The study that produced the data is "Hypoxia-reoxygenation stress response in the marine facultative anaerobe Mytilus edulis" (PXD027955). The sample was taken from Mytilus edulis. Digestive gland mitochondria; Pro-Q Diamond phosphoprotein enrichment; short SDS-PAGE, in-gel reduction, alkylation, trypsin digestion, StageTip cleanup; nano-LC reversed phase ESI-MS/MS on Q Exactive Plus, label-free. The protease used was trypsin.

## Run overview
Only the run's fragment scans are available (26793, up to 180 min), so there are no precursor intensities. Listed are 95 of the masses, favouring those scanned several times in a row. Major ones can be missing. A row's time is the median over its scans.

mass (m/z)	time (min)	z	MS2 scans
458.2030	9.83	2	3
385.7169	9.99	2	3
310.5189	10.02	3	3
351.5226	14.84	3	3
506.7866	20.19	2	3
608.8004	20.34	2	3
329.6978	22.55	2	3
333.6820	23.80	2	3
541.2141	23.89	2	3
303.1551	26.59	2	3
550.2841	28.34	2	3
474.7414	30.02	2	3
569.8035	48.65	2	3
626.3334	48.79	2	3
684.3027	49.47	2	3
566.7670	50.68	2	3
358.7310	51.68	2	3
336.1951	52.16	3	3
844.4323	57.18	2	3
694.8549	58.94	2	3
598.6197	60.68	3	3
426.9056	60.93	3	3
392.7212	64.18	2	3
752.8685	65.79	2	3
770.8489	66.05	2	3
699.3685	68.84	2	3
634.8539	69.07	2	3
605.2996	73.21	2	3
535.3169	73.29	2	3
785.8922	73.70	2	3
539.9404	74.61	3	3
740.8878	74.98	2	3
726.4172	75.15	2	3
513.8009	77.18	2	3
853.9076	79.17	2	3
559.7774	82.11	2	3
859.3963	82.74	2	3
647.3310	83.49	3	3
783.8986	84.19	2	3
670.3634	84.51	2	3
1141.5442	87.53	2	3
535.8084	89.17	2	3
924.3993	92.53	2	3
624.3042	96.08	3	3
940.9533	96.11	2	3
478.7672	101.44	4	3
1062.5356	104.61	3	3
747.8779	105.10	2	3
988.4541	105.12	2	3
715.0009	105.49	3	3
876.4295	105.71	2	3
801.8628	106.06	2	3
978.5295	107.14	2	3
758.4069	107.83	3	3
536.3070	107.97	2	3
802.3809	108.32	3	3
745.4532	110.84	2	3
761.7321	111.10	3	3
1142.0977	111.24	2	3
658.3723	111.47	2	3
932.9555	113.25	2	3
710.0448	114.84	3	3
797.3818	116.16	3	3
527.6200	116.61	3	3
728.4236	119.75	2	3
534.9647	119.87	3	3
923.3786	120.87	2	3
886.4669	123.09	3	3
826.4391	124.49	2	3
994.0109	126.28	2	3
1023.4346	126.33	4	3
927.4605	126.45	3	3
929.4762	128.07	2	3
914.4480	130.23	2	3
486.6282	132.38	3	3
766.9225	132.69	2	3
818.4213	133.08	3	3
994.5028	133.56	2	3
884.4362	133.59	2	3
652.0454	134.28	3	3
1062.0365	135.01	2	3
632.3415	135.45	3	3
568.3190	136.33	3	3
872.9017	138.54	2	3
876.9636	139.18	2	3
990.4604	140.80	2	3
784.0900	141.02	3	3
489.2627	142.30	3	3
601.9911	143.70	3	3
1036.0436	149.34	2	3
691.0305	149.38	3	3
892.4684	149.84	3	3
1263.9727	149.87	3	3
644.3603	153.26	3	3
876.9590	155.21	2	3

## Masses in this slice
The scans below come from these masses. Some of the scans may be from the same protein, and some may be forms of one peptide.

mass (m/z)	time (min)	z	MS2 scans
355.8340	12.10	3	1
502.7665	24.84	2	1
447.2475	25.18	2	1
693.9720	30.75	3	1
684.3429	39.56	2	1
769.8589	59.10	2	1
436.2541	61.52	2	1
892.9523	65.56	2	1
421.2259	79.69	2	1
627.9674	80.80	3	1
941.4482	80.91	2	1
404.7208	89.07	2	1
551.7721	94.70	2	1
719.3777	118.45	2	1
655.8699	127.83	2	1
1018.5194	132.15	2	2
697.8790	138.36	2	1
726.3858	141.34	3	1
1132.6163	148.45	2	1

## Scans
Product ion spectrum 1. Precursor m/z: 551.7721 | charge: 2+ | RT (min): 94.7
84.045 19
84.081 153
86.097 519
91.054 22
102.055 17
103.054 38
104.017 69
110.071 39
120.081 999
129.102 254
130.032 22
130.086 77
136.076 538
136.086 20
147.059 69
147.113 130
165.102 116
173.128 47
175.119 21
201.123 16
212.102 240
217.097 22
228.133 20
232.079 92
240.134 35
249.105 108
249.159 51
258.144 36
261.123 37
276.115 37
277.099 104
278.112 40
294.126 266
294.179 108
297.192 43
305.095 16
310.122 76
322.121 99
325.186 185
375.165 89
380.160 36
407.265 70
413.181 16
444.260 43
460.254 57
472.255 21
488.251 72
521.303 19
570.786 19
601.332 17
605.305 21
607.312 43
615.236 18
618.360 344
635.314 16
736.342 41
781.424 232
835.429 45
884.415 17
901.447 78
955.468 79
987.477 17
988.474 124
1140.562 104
Interpreted peaks: 120.081 = imm. F; 136.076 = imm. Y; 86.097 = imm. L/I; 618.360 = y5; 294.126 = a2; 129.102 = y1-H2O; 212.102 = internal PN; 781.424 = y6; 325.186 = internal PNI; 84.081 = imm. K-NH3; 147.113 = y1; 294.179 = y2; 322.121 = b2; 375.165 = internal YPN; 955.468 = y7; 130.086 = y1-NH3; 488.251 = internal YPNI; 407.265 = y3; 261.123 = internal YP; 472.255 = internal PNIF; 228.133 = internal NI; 521.303 = y4; 601.332 = y5-NH3
Peptide: FC(pam)YPNIFK
Chance of being right: 0.90

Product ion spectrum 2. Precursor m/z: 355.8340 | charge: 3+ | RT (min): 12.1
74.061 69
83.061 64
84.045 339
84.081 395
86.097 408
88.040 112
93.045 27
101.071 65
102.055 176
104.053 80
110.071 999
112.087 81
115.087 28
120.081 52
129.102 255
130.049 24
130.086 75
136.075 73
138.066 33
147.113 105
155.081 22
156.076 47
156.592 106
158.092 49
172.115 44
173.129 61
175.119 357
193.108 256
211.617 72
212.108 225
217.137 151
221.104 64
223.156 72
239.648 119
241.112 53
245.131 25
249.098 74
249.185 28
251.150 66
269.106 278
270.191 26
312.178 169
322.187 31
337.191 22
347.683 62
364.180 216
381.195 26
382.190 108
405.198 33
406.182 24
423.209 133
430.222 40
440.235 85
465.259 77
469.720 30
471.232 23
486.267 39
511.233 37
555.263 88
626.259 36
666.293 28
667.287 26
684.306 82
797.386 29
Interpreted peaks: 110.071 = imm. H; 86.097 = imm. L/I; 175.119 = y1; 84.045 = imm. E-H2O; 269.106 = b2; 212.108 = y3-NH3^2; 364.180 = b3-H2O; 102.055 = imm. E; 312.178 = y2; 217.137 = internal ML-CO; 423.209 = y3-NH3; 88.040 = imm. D; 382.190 = b3; 156.592 = y2^2; 555.263 = y4; 440.235 = y3; 684.306 = y5; 112.087 = imm. R-NH3; 104.053 = imm. M; 101.071 = imm. Q; 241.112 = a2; 158.092 = y1-NH3; 511.233 = b4; 626.259 = b5; 797.386 = y6; 666.293 = y5-H2O; 245.131 = internal ML
Peptide: HMLEDQHR
Chance of being right: 0.99

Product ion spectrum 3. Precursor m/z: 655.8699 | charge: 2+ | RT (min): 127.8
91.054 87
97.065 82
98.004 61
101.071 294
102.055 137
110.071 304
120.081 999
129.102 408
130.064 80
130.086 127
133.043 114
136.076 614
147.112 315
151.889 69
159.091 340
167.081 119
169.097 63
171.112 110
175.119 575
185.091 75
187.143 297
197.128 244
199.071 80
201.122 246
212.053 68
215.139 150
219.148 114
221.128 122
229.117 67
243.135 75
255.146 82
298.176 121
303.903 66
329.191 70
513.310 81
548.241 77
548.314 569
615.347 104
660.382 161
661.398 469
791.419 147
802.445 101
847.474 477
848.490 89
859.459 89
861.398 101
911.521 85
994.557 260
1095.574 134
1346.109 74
Interpreted peaks: none
Peptide: unknown

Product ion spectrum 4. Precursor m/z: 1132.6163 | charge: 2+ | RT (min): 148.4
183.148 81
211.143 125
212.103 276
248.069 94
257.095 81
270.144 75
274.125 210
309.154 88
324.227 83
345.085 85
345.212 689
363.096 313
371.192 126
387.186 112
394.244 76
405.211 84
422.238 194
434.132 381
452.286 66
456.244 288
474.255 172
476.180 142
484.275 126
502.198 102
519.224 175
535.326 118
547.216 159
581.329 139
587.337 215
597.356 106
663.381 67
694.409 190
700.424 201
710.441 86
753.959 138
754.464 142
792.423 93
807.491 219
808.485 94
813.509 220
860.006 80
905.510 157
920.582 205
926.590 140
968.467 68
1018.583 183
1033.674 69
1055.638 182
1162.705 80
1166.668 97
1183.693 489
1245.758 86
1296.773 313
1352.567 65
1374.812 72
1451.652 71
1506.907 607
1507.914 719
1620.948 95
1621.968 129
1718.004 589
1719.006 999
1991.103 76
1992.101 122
Interpreted peaks: 1719.006 = y15+i; 1507.914 = y13+i; 345.212 = y3; 1506.907 = y13; 1718.004 = y15; 1183.693 = y10; 434.132 = internal C(cam)SDA; 363.096 = internal C(cam)SD; 1296.773 = y11; 456.244 = y4-H2O; 212.103 = internal PN; 813.509 = y7; 587.337 = y5; 274.125 = b2; 700.424 = y6; 422.238 = internal PNPL; 694.409 = internal PLIQEI; 1055.638 = y9; 519.224 = a5; 474.255 = y4; 547.216 = b5; 754.464 = y13^2+i; 476.180 = b4; 926.590 = y8; 581.329 = internal PLIQE; 753.959 = y13^2; 484.275 = internal LIQE; 371.192 = internal IQE; 211.143 = internal PL; 1992.101 = y18+i; 535.326 = internal PNPLI; 1166.668 = y10-NH3; 1620.948 = y14; 248.069 = internal C(cam)S; 309.154 = internal PNP; 345.085 = internal C(cam)SD-H2O; 324.227 = internal PLI; 183.148 = internal PL-CO; 1991.103 = y18; 663.381 = internal PNPLIQ; 452.286 = internal PLIQ
Peptide: LC(cam)SDAPNPLIQEILLLEPTK
Chance of being right: 0.99

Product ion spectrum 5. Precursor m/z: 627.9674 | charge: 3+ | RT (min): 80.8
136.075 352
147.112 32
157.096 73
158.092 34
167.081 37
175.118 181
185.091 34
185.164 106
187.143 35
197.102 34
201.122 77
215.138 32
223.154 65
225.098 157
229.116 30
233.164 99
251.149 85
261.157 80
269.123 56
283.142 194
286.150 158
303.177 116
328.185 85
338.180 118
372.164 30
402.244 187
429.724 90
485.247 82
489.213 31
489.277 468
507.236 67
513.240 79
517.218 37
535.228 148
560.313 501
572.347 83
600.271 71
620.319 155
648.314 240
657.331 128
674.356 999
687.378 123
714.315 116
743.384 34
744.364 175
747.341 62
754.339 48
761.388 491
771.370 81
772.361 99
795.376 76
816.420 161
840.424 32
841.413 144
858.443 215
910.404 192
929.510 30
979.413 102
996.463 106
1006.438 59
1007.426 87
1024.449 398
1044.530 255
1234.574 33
Interpreted peaks: 674.356 = y6; 560.313 = y5; 761.388 = y7; 489.277 = y4; 1024.449 = b8; 136.075 = imm. Y; 648.314 = b5; 858.443 = y8; 283.142 = a2; 910.404 = b7; 402.244 = y3; 175.118 = y1; 744.364 = y7-NH3; 286.150 = y2-NH3; 225.098 = internal SH; 620.319 = a5; 535.228 = b4; 841.413 = y8-NH3; 657.331 = y6-NH3; 338.180 = internal SHL; 303.177 = y2; 233.164 = internal LF-CO; 429.724 = y8^2; 1007.426 = b8-NH3; 251.149 = internal HL; 485.247 = internal FSHL; 261.157 = internal LF; 513.240 = internal HLFD; 795.376 = b6; 157.096 = internal PS-CO; 507.236 = a4; 223.154 = internal HL-CO; 1006.438 = b8-H2O; 167.081 = internal PS-H2O; 517.218 = b4-H2O; 185.091 = internal PS; 743.384 = y7-H2O; 197.102 = internal SH-CO; 158.092 = y1-NH3; 1234.574 = y11; 840.424 = y8-H2O; 372.164 = internal FSH
Peptide: YFSHLFDNPSNASVQR
Chance of being right: 0.99

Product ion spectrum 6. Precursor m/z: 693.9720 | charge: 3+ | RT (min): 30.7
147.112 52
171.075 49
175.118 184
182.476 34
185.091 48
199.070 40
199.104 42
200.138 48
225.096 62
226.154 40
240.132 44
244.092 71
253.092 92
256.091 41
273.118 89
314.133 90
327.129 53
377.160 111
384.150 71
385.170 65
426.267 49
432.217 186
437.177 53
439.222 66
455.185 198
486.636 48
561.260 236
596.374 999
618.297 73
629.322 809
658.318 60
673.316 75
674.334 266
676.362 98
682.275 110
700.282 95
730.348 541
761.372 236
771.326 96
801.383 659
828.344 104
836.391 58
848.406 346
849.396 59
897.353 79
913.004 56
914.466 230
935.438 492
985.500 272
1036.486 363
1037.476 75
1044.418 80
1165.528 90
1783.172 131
Interpreted peaks: 935.438 = y8; 1036.486 = y9; 848.406 = y7; 761.372 = y6; 561.260 = y4; 455.185 = b4; 432.217 = y3; 175.118 = y1; 377.160 = b8-H2O^2; 682.275 = b7-H2O; 828.344 = b9; 771.326 = b8; 700.282 = b7; 253.092 = b2; 1165.528 = y10; 1044.418 = b11; 225.096 = a2; 437.177 = b4-H2O
Peptide: HDTTSGTAGSETSSSIEQER
Chance of being right: 0.99

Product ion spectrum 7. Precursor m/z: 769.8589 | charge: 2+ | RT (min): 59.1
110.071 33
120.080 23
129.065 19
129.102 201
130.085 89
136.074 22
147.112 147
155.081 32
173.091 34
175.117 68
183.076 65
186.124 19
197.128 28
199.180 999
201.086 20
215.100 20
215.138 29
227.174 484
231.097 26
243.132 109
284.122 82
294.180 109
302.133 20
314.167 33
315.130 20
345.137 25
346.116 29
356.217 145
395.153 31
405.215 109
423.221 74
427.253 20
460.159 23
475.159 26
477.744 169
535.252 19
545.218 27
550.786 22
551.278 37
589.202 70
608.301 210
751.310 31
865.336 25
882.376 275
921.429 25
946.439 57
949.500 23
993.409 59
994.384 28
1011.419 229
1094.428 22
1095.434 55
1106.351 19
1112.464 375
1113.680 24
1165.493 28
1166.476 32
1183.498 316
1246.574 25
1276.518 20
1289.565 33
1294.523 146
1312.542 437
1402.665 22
Interpreted peaks: 199.180 = a2; 227.174 = b2; 1312.542 = y11; 1112.464 = y9; 1183.498 = y10; 882.376 = y7; 1011.419 = y8; 608.301 = y5; 129.102 = y1-H2O; 147.112 = y1; 1294.523 = y11-H2O; 356.217 = b3; 243.132 = internal IE; 405.215 = y3-H2O; 294.180 = y2; 130.085 = y1-NH3; 284.122 = internal EAT-H2O; 423.221 = y3; 183.076 = internal EA-H2O; 993.409 = y8-H2O; 1095.434 = y9-NH3; 551.278 = y4; 173.091 = internal AT; 314.167 = internal IEA; 1166.476 = y10-NH3; 155.081 = internal AT-H2O; 751.310 = y6-NH3; 346.116 = internal C(cam)GQ; 215.138 = internal IE-CO; 994.384 = y8-NH3; 1165.493 = y10-H2O; 475.159 = internal C(cam)GQE; 231.097 = internal TE; 345.137 = internal TEN; 120.080 = imm. F; 460.159 = internal NC(cam)GQ; 315.130 = internal GQE; 201.086 = internal EA; 427.253 = b4; 302.133 = internal EAT
Peptide: LIEATENC(cam)GQEFK
Chance of being right: 0.99

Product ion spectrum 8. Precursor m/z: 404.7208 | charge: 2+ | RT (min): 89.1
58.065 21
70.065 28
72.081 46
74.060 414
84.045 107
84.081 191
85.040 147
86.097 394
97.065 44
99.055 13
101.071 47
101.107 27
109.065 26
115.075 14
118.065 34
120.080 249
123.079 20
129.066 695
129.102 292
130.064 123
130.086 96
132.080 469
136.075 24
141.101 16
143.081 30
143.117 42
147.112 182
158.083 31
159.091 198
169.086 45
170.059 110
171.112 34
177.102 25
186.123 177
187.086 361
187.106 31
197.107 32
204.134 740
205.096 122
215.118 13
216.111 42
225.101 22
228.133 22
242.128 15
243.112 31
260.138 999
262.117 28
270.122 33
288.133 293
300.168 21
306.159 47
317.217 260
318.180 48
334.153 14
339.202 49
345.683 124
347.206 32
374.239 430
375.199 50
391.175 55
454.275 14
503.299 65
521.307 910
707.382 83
Interpreted peaks: 260.138 = a2; 521.307 = y5; 204.134 = y2; 374.239 = y4; 74.060 = a1; 86.097 = imm. L/I; 288.133 = b2; 129.102 = y1-H2O; 317.217 = y3; 120.080 = imm. F; 159.091 = imm. W; 84.081 = imm. K-NH3; 147.112 = y1; 186.123 = y2-H2O; 345.683 = y6-NH3^2; 205.096 = internal FG; 130.086 = y1-NH3; 707.382 = y6; 391.175 = internal WFG; 375.199 = internal FGLG; 318.180 = internal FGL; 306.159 = internal WF-CO; 143.117 = internal GL-CO; 171.112 = internal GL; 270.122 = b2-H2O; 187.106 = y2-NH3; 101.107 = imm. K; 177.102 = internal FG-CO; 228.133 = internal GLG; 334.153 = internal WF
Peptide: TWFGLGK
Chance of being right: 0.99

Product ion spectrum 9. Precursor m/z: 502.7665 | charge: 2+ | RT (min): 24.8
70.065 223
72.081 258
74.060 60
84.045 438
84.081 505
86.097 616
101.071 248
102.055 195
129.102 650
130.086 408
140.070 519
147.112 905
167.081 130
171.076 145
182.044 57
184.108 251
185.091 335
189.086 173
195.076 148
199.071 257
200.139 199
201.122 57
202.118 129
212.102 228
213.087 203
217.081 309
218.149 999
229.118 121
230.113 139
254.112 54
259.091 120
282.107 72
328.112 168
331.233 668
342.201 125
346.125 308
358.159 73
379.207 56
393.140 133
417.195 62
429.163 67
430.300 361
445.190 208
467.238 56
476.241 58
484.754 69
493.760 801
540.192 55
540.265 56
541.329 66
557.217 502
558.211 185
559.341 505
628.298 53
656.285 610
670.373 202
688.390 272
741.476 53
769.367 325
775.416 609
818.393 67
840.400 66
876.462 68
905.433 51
Interpreted peaks: 218.149 = y2; 147.112 = y1; 493.760 = p-H2O^2; 331.233 = y3; 129.102 = y1-H2O; 86.097 = imm. L/I; 656.285 = b6-H2O; 775.416 = y7; 84.081 = imm. K-NH3; 559.341 = y5; 557.217 = b5-H2O; 84.045 = imm. E-H2O; 130.086 = y1-NH3; 430.300 = y4; 769.367 = b7-H2O; 217.081 = internal SE; 346.125 = internal SEE; 688.390 = y6; 72.081 = imm. V; 199.071 = internal SE-H2O; 101.071 = a1; 212.102 = b2-H2O; 445.190 = internal SEEV; 213.087 = b2-NH3; 670.373 = y6-H2O; 200.139 = y2-H2O; 102.055 = imm. E; 189.086 = internal TS; 328.112 = internal SEE-H2O; 171.076 = internal TS-H2O; 230.113 = b2; 202.118 = a2; 342.201 = internal EVL; 229.118 = internal EV; 259.091 = internal EE; 358.159 = internal EEV; 876.462 = y8; 429.163 = b4-NH3; 541.329 = y5-H2O; 840.400 = b8-H2O; 74.060 = imm. T; 201.122 = y2-NH3; 379.207 = y7-H2O^2
Peptide: QTSEEVLAK
Chance of being right: 0.99

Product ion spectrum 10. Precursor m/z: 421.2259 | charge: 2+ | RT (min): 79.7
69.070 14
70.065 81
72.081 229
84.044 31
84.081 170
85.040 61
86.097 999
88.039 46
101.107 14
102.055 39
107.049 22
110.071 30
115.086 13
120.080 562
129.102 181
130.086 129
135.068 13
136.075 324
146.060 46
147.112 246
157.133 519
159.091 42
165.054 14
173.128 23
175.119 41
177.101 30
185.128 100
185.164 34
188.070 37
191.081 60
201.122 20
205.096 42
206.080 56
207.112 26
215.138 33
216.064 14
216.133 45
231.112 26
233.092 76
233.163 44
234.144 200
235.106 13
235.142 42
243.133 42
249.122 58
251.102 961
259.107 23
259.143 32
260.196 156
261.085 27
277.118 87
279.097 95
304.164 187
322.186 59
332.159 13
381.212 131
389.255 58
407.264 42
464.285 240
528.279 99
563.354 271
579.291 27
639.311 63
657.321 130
Interpreted peaks: 86.097 = imm. L/I; 120.080 = imm. F; 157.133 = a2; 147.112 = y1; 234.144 = y2; 129.102 = y1-H2O; 84.081 = imm. K-NH3; 381.212 = y3; 657.321 = y5; 130.086 = y1-NH3; 185.128 = b2; 528.279 = y4; 277.118 = internal EF; 639.311 = y5-H2O; 249.122 = internal EF-CO; 216.133 = y2-H2O; 243.133 = internal LE; 102.055 = imm. E; 215.138 = internal LE-CO; 84.044 = imm. E-H2O; 207.112 = internal FS-CO; 259.107 = internal EF-H2O; 101.107 = imm. K; 235.106 = internal FS
Peptide: ALEFFSK
Chance of being right: 0.99

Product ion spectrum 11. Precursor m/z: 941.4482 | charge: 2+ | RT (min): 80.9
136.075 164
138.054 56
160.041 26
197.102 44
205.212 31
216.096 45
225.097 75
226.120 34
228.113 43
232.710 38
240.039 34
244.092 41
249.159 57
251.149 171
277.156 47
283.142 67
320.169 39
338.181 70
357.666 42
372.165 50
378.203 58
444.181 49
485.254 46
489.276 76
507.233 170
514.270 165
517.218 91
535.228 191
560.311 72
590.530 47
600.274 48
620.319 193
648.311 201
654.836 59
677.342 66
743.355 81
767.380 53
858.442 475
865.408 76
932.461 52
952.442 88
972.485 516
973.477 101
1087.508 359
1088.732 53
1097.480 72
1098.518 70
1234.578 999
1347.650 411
Same neutral mass as scan 5, in a different charge state and at about the same time. The peaks in common include scan 5's b4, b5, y4, y5, y8 and y11.
Interpreted peaks: 1234.578 = y11; 972.485 = y9; 858.442 = y8; 1347.650 = y12; 1087.508 = y10; 648.311 = b5; 620.319 = a5; 535.228 = b4; 251.149 = internal HL; 507.233 = a4; 136.075 = imm. Y; 517.218 = b4-H2O; 489.276 = y4; 225.097 = internal SH; 560.311 = y5; 338.181 = internal SHL; 283.142 = a2; 372.165 = internal FSH; 197.102 = internal SH-CO; 320.169 = internal SHL-H2O
Peptide: YFSHLFDNPSNASVQR
Chance of being right: 0.90

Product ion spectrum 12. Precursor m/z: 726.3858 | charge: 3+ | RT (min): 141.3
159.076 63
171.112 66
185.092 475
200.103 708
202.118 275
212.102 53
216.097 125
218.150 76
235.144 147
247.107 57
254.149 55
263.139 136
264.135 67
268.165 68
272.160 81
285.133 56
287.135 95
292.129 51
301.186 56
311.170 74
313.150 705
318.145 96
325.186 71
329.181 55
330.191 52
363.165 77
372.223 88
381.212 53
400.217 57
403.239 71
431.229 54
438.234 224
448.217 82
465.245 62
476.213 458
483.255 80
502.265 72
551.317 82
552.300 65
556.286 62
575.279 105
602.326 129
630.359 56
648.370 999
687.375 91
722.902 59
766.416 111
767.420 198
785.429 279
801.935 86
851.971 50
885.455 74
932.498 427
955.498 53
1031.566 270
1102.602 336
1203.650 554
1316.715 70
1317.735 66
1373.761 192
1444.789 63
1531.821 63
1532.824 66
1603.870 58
Interpreted peaks: 648.370 = y6; 200.103 = internal AQ; 313.150 = b3; 1203.650 = y11; 185.092 = b2; 476.213 = b4; 932.498 = y8; 1102.602 = y10; 785.429 = y7; 1031.566 = y9; 438.234 = y4; 1373.761 = y13; 235.144 = internal YV-CO; 263.139 = internal YV; 602.326 = y11^2; 216.097 = internal SAG; 766.416 = y15^2; 575.279 = b5; 287.135 = internal ASAG; 687.375 = y13^2; 801.935 = y16^2; 551.317 = y5; 448.217 = a4; 272.160 = internal GLT; 363.165 = internal AQY; 218.150 = y2; 502.265 = internal PIGYA; 268.165 = internal PIG; 264.135 = internal QY-CO; 171.112 = internal VA; 1532.824 = y15+i; 1531.821 = y15; 159.076 = internal AS; 1444.789 = y14; 722.902 = y14^2; 285.133 = internal FH; 329.181 = internal VASA; 254.149 = internal GLT-H2O; 431.229 = internal PIGY; 381.212 = y3; 292.129 = internal QY
Peptide: (ac)-AAQYVASAGLTAVFHPIGYAK
Chance of being right: 0.99

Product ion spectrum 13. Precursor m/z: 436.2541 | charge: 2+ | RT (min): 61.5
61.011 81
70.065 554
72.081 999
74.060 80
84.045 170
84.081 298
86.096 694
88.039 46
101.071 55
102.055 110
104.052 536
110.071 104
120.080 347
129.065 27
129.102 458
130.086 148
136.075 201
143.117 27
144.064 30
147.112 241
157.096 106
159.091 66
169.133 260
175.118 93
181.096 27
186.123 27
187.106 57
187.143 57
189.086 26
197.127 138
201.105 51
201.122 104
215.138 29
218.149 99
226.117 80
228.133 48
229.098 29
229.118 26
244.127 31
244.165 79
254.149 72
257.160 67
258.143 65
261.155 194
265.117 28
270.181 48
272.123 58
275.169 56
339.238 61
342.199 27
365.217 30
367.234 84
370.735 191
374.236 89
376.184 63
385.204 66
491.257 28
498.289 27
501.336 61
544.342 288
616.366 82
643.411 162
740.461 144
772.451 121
Interpreted peaks: 72.081 = imm. V; 86.096 = imm. L/I; 70.065 = imm. P; 104.052 = imm. M; 129.102 = y1-H2O; 84.081 = imm. K-NH3; 544.342 = y5; 169.133 = internal PV-CO; 147.112 = y1; 261.155 = y2; 370.735 = y7^2; 643.411 = y6; 130.086 = y1-NH3; 740.461 = y7; 197.127 = internal PV; 157.096 = internal VG; 374.236 = y3; 367.234 = internal PVGL; 244.165 = y4^2; 254.149 = internal PVG; 201.105 = a2; 228.133 = internal LN; 270.181 = internal VGL; 244.127 = y2-NH3; 229.098 = b2
Peptide: MPVGLLNK
Chance of being right: 0.90

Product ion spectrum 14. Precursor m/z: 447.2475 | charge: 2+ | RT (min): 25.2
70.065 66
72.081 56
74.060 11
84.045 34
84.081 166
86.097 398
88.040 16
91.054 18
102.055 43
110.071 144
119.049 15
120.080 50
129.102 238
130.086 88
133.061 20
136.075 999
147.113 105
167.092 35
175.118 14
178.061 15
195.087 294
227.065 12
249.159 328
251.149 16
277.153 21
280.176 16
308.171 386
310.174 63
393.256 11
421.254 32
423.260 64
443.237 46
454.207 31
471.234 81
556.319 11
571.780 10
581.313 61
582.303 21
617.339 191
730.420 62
Interpreted peaks: 136.075 = imm. Y; 86.097 = imm. L/I; 308.171 = internal IGH; 249.159 = a2; 195.087 = internal GH; 129.102 = y1-H2O; 617.339 = y5; 84.081 = imm. K-NH3; 110.071 = imm. H; 147.113 = y1; 130.086 = y1-NH3; 471.234 = b4; 423.260 = y3; 310.174 = y2; 730.420 = y6; 443.237 = a4; 167.092 = internal GH-CO; 421.254 = internal IGHI; 277.153 = b2; 251.149 = internal HI
Peptide: YIGHIYK
Chance of being right: 0.98

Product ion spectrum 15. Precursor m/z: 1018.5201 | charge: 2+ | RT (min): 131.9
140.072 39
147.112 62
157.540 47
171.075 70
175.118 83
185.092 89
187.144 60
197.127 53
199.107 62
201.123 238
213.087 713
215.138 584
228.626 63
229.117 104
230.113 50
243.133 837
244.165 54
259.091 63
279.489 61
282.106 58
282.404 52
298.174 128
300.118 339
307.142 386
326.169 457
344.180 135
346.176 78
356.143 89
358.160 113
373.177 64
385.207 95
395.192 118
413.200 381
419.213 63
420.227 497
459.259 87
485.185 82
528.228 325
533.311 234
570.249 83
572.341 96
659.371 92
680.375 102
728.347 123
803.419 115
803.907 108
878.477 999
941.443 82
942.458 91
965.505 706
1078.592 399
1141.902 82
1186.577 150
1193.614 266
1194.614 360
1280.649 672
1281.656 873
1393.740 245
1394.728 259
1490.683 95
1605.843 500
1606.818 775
Interpreted peaks: 878.477 = y7; 1281.656 = y11+i; 243.133 = b2; 213.087 = internal PD; 965.505 = y8; 1280.649 = y11; 215.138 = a2; 420.227 = y3; 326.169 = b3-H2O; 1078.592 = y9; 307.142 = y2; 413.200 = b4-H2O; 1194.614 = y10+i; 300.118 = internal SPD; 528.228 = internal PDISD; 1193.614 = y10; 1393.740 = y12; 201.123 = internal IS; 533.311 = y4; 344.180 = b3; 298.174 = internal LSP; 803.419 = y14^2; 229.117 = internal DI; 680.375 = y5; 572.341 = internal PTFIL; 185.092 = internal SP; 459.259 = internal PTFI; 346.176 = internal PTF; 147.112 = y1; 199.107 = internal PT; 282.106 = internal SPD-H2O
Peptide: IETSPDISDLSPTFILC(cam)K
Chance of being right: 0.99

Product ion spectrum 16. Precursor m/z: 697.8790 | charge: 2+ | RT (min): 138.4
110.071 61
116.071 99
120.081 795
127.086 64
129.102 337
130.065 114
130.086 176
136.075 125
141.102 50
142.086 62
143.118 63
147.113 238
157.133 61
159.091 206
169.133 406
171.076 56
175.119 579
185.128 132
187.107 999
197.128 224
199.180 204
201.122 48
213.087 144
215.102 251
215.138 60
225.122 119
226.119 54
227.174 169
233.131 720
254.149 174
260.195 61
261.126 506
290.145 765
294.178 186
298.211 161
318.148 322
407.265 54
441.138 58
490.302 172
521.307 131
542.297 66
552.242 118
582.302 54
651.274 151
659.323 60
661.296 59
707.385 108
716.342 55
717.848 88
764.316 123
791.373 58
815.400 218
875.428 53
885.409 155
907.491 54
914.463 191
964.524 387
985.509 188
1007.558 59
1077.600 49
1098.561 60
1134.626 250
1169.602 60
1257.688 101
Interpreted peaks: 120.081 = imm. F; 233.131 = a2; 261.126 = b2; 964.524 = y8; 129.102 = y1-H2O; 318.148 = b3; 1134.626 = y10; 147.113 = y1; 197.128 = b2-CH4SO; 159.091 = imm. W; 130.086 = y1-NH3; 254.149 = b3-CH4SO; 521.307 = y4; 707.385 = y5; 260.195 = y2; 407.265 = y3; 907.491 = y7; 1077.600 = y9
Peptide: M(ox)LGIGSLWNFIK
Chance of being right: 0.99

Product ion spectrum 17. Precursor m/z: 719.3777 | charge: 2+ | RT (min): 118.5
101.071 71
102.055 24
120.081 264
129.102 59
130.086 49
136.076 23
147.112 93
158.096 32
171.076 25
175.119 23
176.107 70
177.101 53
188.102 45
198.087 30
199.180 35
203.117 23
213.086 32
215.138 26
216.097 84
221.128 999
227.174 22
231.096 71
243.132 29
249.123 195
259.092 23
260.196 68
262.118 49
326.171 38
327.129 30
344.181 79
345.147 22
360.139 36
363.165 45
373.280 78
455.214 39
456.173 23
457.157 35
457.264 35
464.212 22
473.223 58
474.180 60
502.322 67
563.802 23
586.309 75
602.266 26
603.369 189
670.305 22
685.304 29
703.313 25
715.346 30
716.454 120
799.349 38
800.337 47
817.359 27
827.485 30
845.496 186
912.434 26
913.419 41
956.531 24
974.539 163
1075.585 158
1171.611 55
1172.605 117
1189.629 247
Interpreted peaks: 221.128 = a2; 120.081 = imm. F; 1189.629 = y10; 249.123 = b2; 603.369 = y5; 845.496 = y7; 974.539 = y8; 1075.585 = y9; 716.454 = y6; 1172.605 = y10-NH3; 147.112 = y1; 216.097 = internal NT; 344.181 = internal EIT; 373.280 = y3; 586.309 = y10-H2O^2; 231.096 = internal TE; 260.196 = y2; 502.322 = y4; 474.180 = internal NTEE; 129.102 = y1-H2O; 473.223 = internal TEEI; 1171.611 = y10-H2O; 130.086 = y1-NH3; 262.118 = internal FN; 188.102 = internal NT-CO; 363.165 = b3; 326.171 = internal EIT-H2O; 360.139 = internal TEE; 199.180 = internal LL-CO; 457.264 = internal ITEL; 213.086 = internal TE-H2O; 827.485 = y7-H2O; 198.087 = internal NT-H2O; 243.132 = internal EI; 215.138 = internal IT; 102.055 = imm. E; 956.531 = y8-H2O; 259.092 = internal EE; 464.212 = b4; 227.174 = internal LL
Peptide: TFNTEEITELLK
Chance of being right: 0.99

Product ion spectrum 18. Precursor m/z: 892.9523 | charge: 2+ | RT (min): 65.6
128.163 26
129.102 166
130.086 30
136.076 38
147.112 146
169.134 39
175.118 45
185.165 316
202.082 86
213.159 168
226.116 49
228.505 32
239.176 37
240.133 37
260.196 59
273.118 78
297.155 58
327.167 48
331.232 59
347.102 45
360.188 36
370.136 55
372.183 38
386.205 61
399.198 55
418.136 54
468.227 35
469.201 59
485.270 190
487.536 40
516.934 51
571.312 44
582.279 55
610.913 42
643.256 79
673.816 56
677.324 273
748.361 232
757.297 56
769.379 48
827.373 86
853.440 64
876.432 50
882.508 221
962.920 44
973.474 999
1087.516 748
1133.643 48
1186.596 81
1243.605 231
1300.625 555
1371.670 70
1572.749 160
Interpreted peaks: 973.474 = y9; 1087.516 = y10; 1300.625 = y13; 185.165 = a2; 677.324 = y6; 748.361 = y7; 1243.605 = y12; 485.270 = b5; 213.159 = b2; 129.102 = y1-H2O; 1572.749 = y16; 147.112 = y1; 202.082 = internal SN; 1186.596 = y11; 273.118 = internal SNA; 1371.670 = y14; 386.205 = internal ISNA; 331.232 = y3; 260.196 = y2; 297.155 = internal PQA; 582.279 = b7-NH3; 418.136 = internal AC(cam)AD; 876.432 = y8; 226.116 = internal PQ; 347.102 = internal C(cam)AD; 130.086 = y1-NH3
Peptide: VISNAGGVNPQAC(cam)ADALK
Chance of being right: 0.99

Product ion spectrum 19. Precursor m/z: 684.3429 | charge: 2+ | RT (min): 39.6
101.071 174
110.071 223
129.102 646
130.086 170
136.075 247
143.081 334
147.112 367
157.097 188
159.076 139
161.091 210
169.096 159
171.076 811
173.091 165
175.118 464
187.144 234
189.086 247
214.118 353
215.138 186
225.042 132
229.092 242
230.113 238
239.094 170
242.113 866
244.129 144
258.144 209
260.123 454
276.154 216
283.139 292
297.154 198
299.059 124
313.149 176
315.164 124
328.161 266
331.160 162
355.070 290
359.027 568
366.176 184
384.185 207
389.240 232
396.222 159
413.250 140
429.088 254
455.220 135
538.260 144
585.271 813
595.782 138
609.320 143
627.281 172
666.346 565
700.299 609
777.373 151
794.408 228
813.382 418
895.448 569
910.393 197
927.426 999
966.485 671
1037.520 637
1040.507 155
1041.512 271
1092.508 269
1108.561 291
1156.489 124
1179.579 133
Interpreted peaks: 242.113 = b3-H2O; 171.076 = b2-H2O; 966.485 = y9; 129.102 = y1-H2O; 1037.520 = y10; 895.448 = y8; 666.346 = y6; 260.123 = b3; 147.112 = y1; 214.118 = internal AAA; 143.081 = internal AA; 1108.561 = y11; 136.075 = imm. Y; 189.086 = b2; 230.113 = internal TQ; 389.240 = y3; 794.408 = y7; 276.154 = y2; 161.091 = a2; 258.144 = y2-H2O; 384.185 = b5-H2O; 313.149 = b4-H2O; 101.071 = imm. Q; 130.086 = y1-NH3; 173.091 = internal AT; 331.160 = b4; 777.373 = y7-NH3; 244.129 = internal AAT; 609.320 = y5; 159.076 = internal SA; 455.220 = b6-H2O; 315.164 = internal AAAT
Peptide: TSAAAATQGGYLEK
Chance of being right: 0.99

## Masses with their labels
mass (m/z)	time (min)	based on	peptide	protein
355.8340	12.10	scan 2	HMLEDQHR	Peroxisomal biogenesis factor 3 (A0A8S3QI41)
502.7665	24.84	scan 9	QTSEEVLAK	MTCH (A0A8S3QQS7)
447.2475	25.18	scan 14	YIGHIYK	MTCH (A0A8S3QQS7)
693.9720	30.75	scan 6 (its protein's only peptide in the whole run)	HDTTSGTAGSETSSSIEQER	SBF1_2 (A0A8S3QBV3) (rests on one peptide)
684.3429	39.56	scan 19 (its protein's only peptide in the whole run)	TSAAAATQGGYLEK	Sulfide:quinone oxidoreductase, mitochondrial (A0A8S3RBV0) (rests on one peptide)
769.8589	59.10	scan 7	LIEATENC(cam)GQEFK	monoamine oxidase (A0A8S3UL00)
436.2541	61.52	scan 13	MPVGLLNK	monoamine oxidase (A0A8S3UL00)
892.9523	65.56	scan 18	VISNAGGVNPQAC(cam)ADALK	Uncharacterized protein (A0A8S3RA81)
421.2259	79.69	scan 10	ALEFFSK	Uncharacterized protein (A0A8S3RA81)
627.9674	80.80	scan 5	YFSHLFDNPSNASVQR	Uncharacterized protein (A0A8S3RA81)
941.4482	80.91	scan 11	YFSHLFDNPSNASVQR	Uncharacterized protein (A0A8S3RA81)
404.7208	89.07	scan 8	TWFGLGK	MTCH (A0A8S3QQS7)
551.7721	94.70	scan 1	FC(pam)YPNIFK	MTCH (A0A8S3QQS7)
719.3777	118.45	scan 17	TFNTEEITELLK	Peroxisomal biogenesis factor 3 (A0A8S3QI41)
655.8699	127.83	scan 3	unlabelled	-
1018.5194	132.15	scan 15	IETSPDISDLSPTFILC(cam)K	Peroxisomal biogenesis factor 3 (A0A8S3QI41)
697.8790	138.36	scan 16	M(ox)LGIGSLWNFIK	Peroxisomal biogenesis factor 3 (A0A8S3QI41)
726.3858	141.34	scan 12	(ac)-AAQYVASAGLTAVFHPIGYAK	MTCH (A0A8S3QQS7)
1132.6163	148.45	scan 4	LC(cam)SDAPNPLIQEILLLEPTK	Peroxisomal biogenesis factor 3 (A0A8S3QI41)

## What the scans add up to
- Scans 1, 8, 9, 12 and 14: 5 peptides of MTCH (MEDL_12121, A0A8S3QQS7). These scans cover residues 2-22, 39-45, 48-62 and 123-131 of its 303 residues.
- Scans 2, 4, 15, 16 and 17: 5 peptides of Peroxisomal biogenesis factor 3 (MEDL_11337, A0A8S3QI41). These scans cover residues 1-12, 85-96, 219-236, 294-301 and 325-344 of its 364 residues.
- Scans 5, 10, 11 and 18: 3 peptides of Uncharacterized protein (MEDL_18128, A0A8S3RA81). These scans cover residues 95-112, 387-393 and 521-536 of its 593 residues.
- Scans 7 and 13: 2 peptides of monoamine oxidase (MEDL_58227, A0A8S3UL00). These scans cover residues 301-313 and 394-401 of its 613 residues.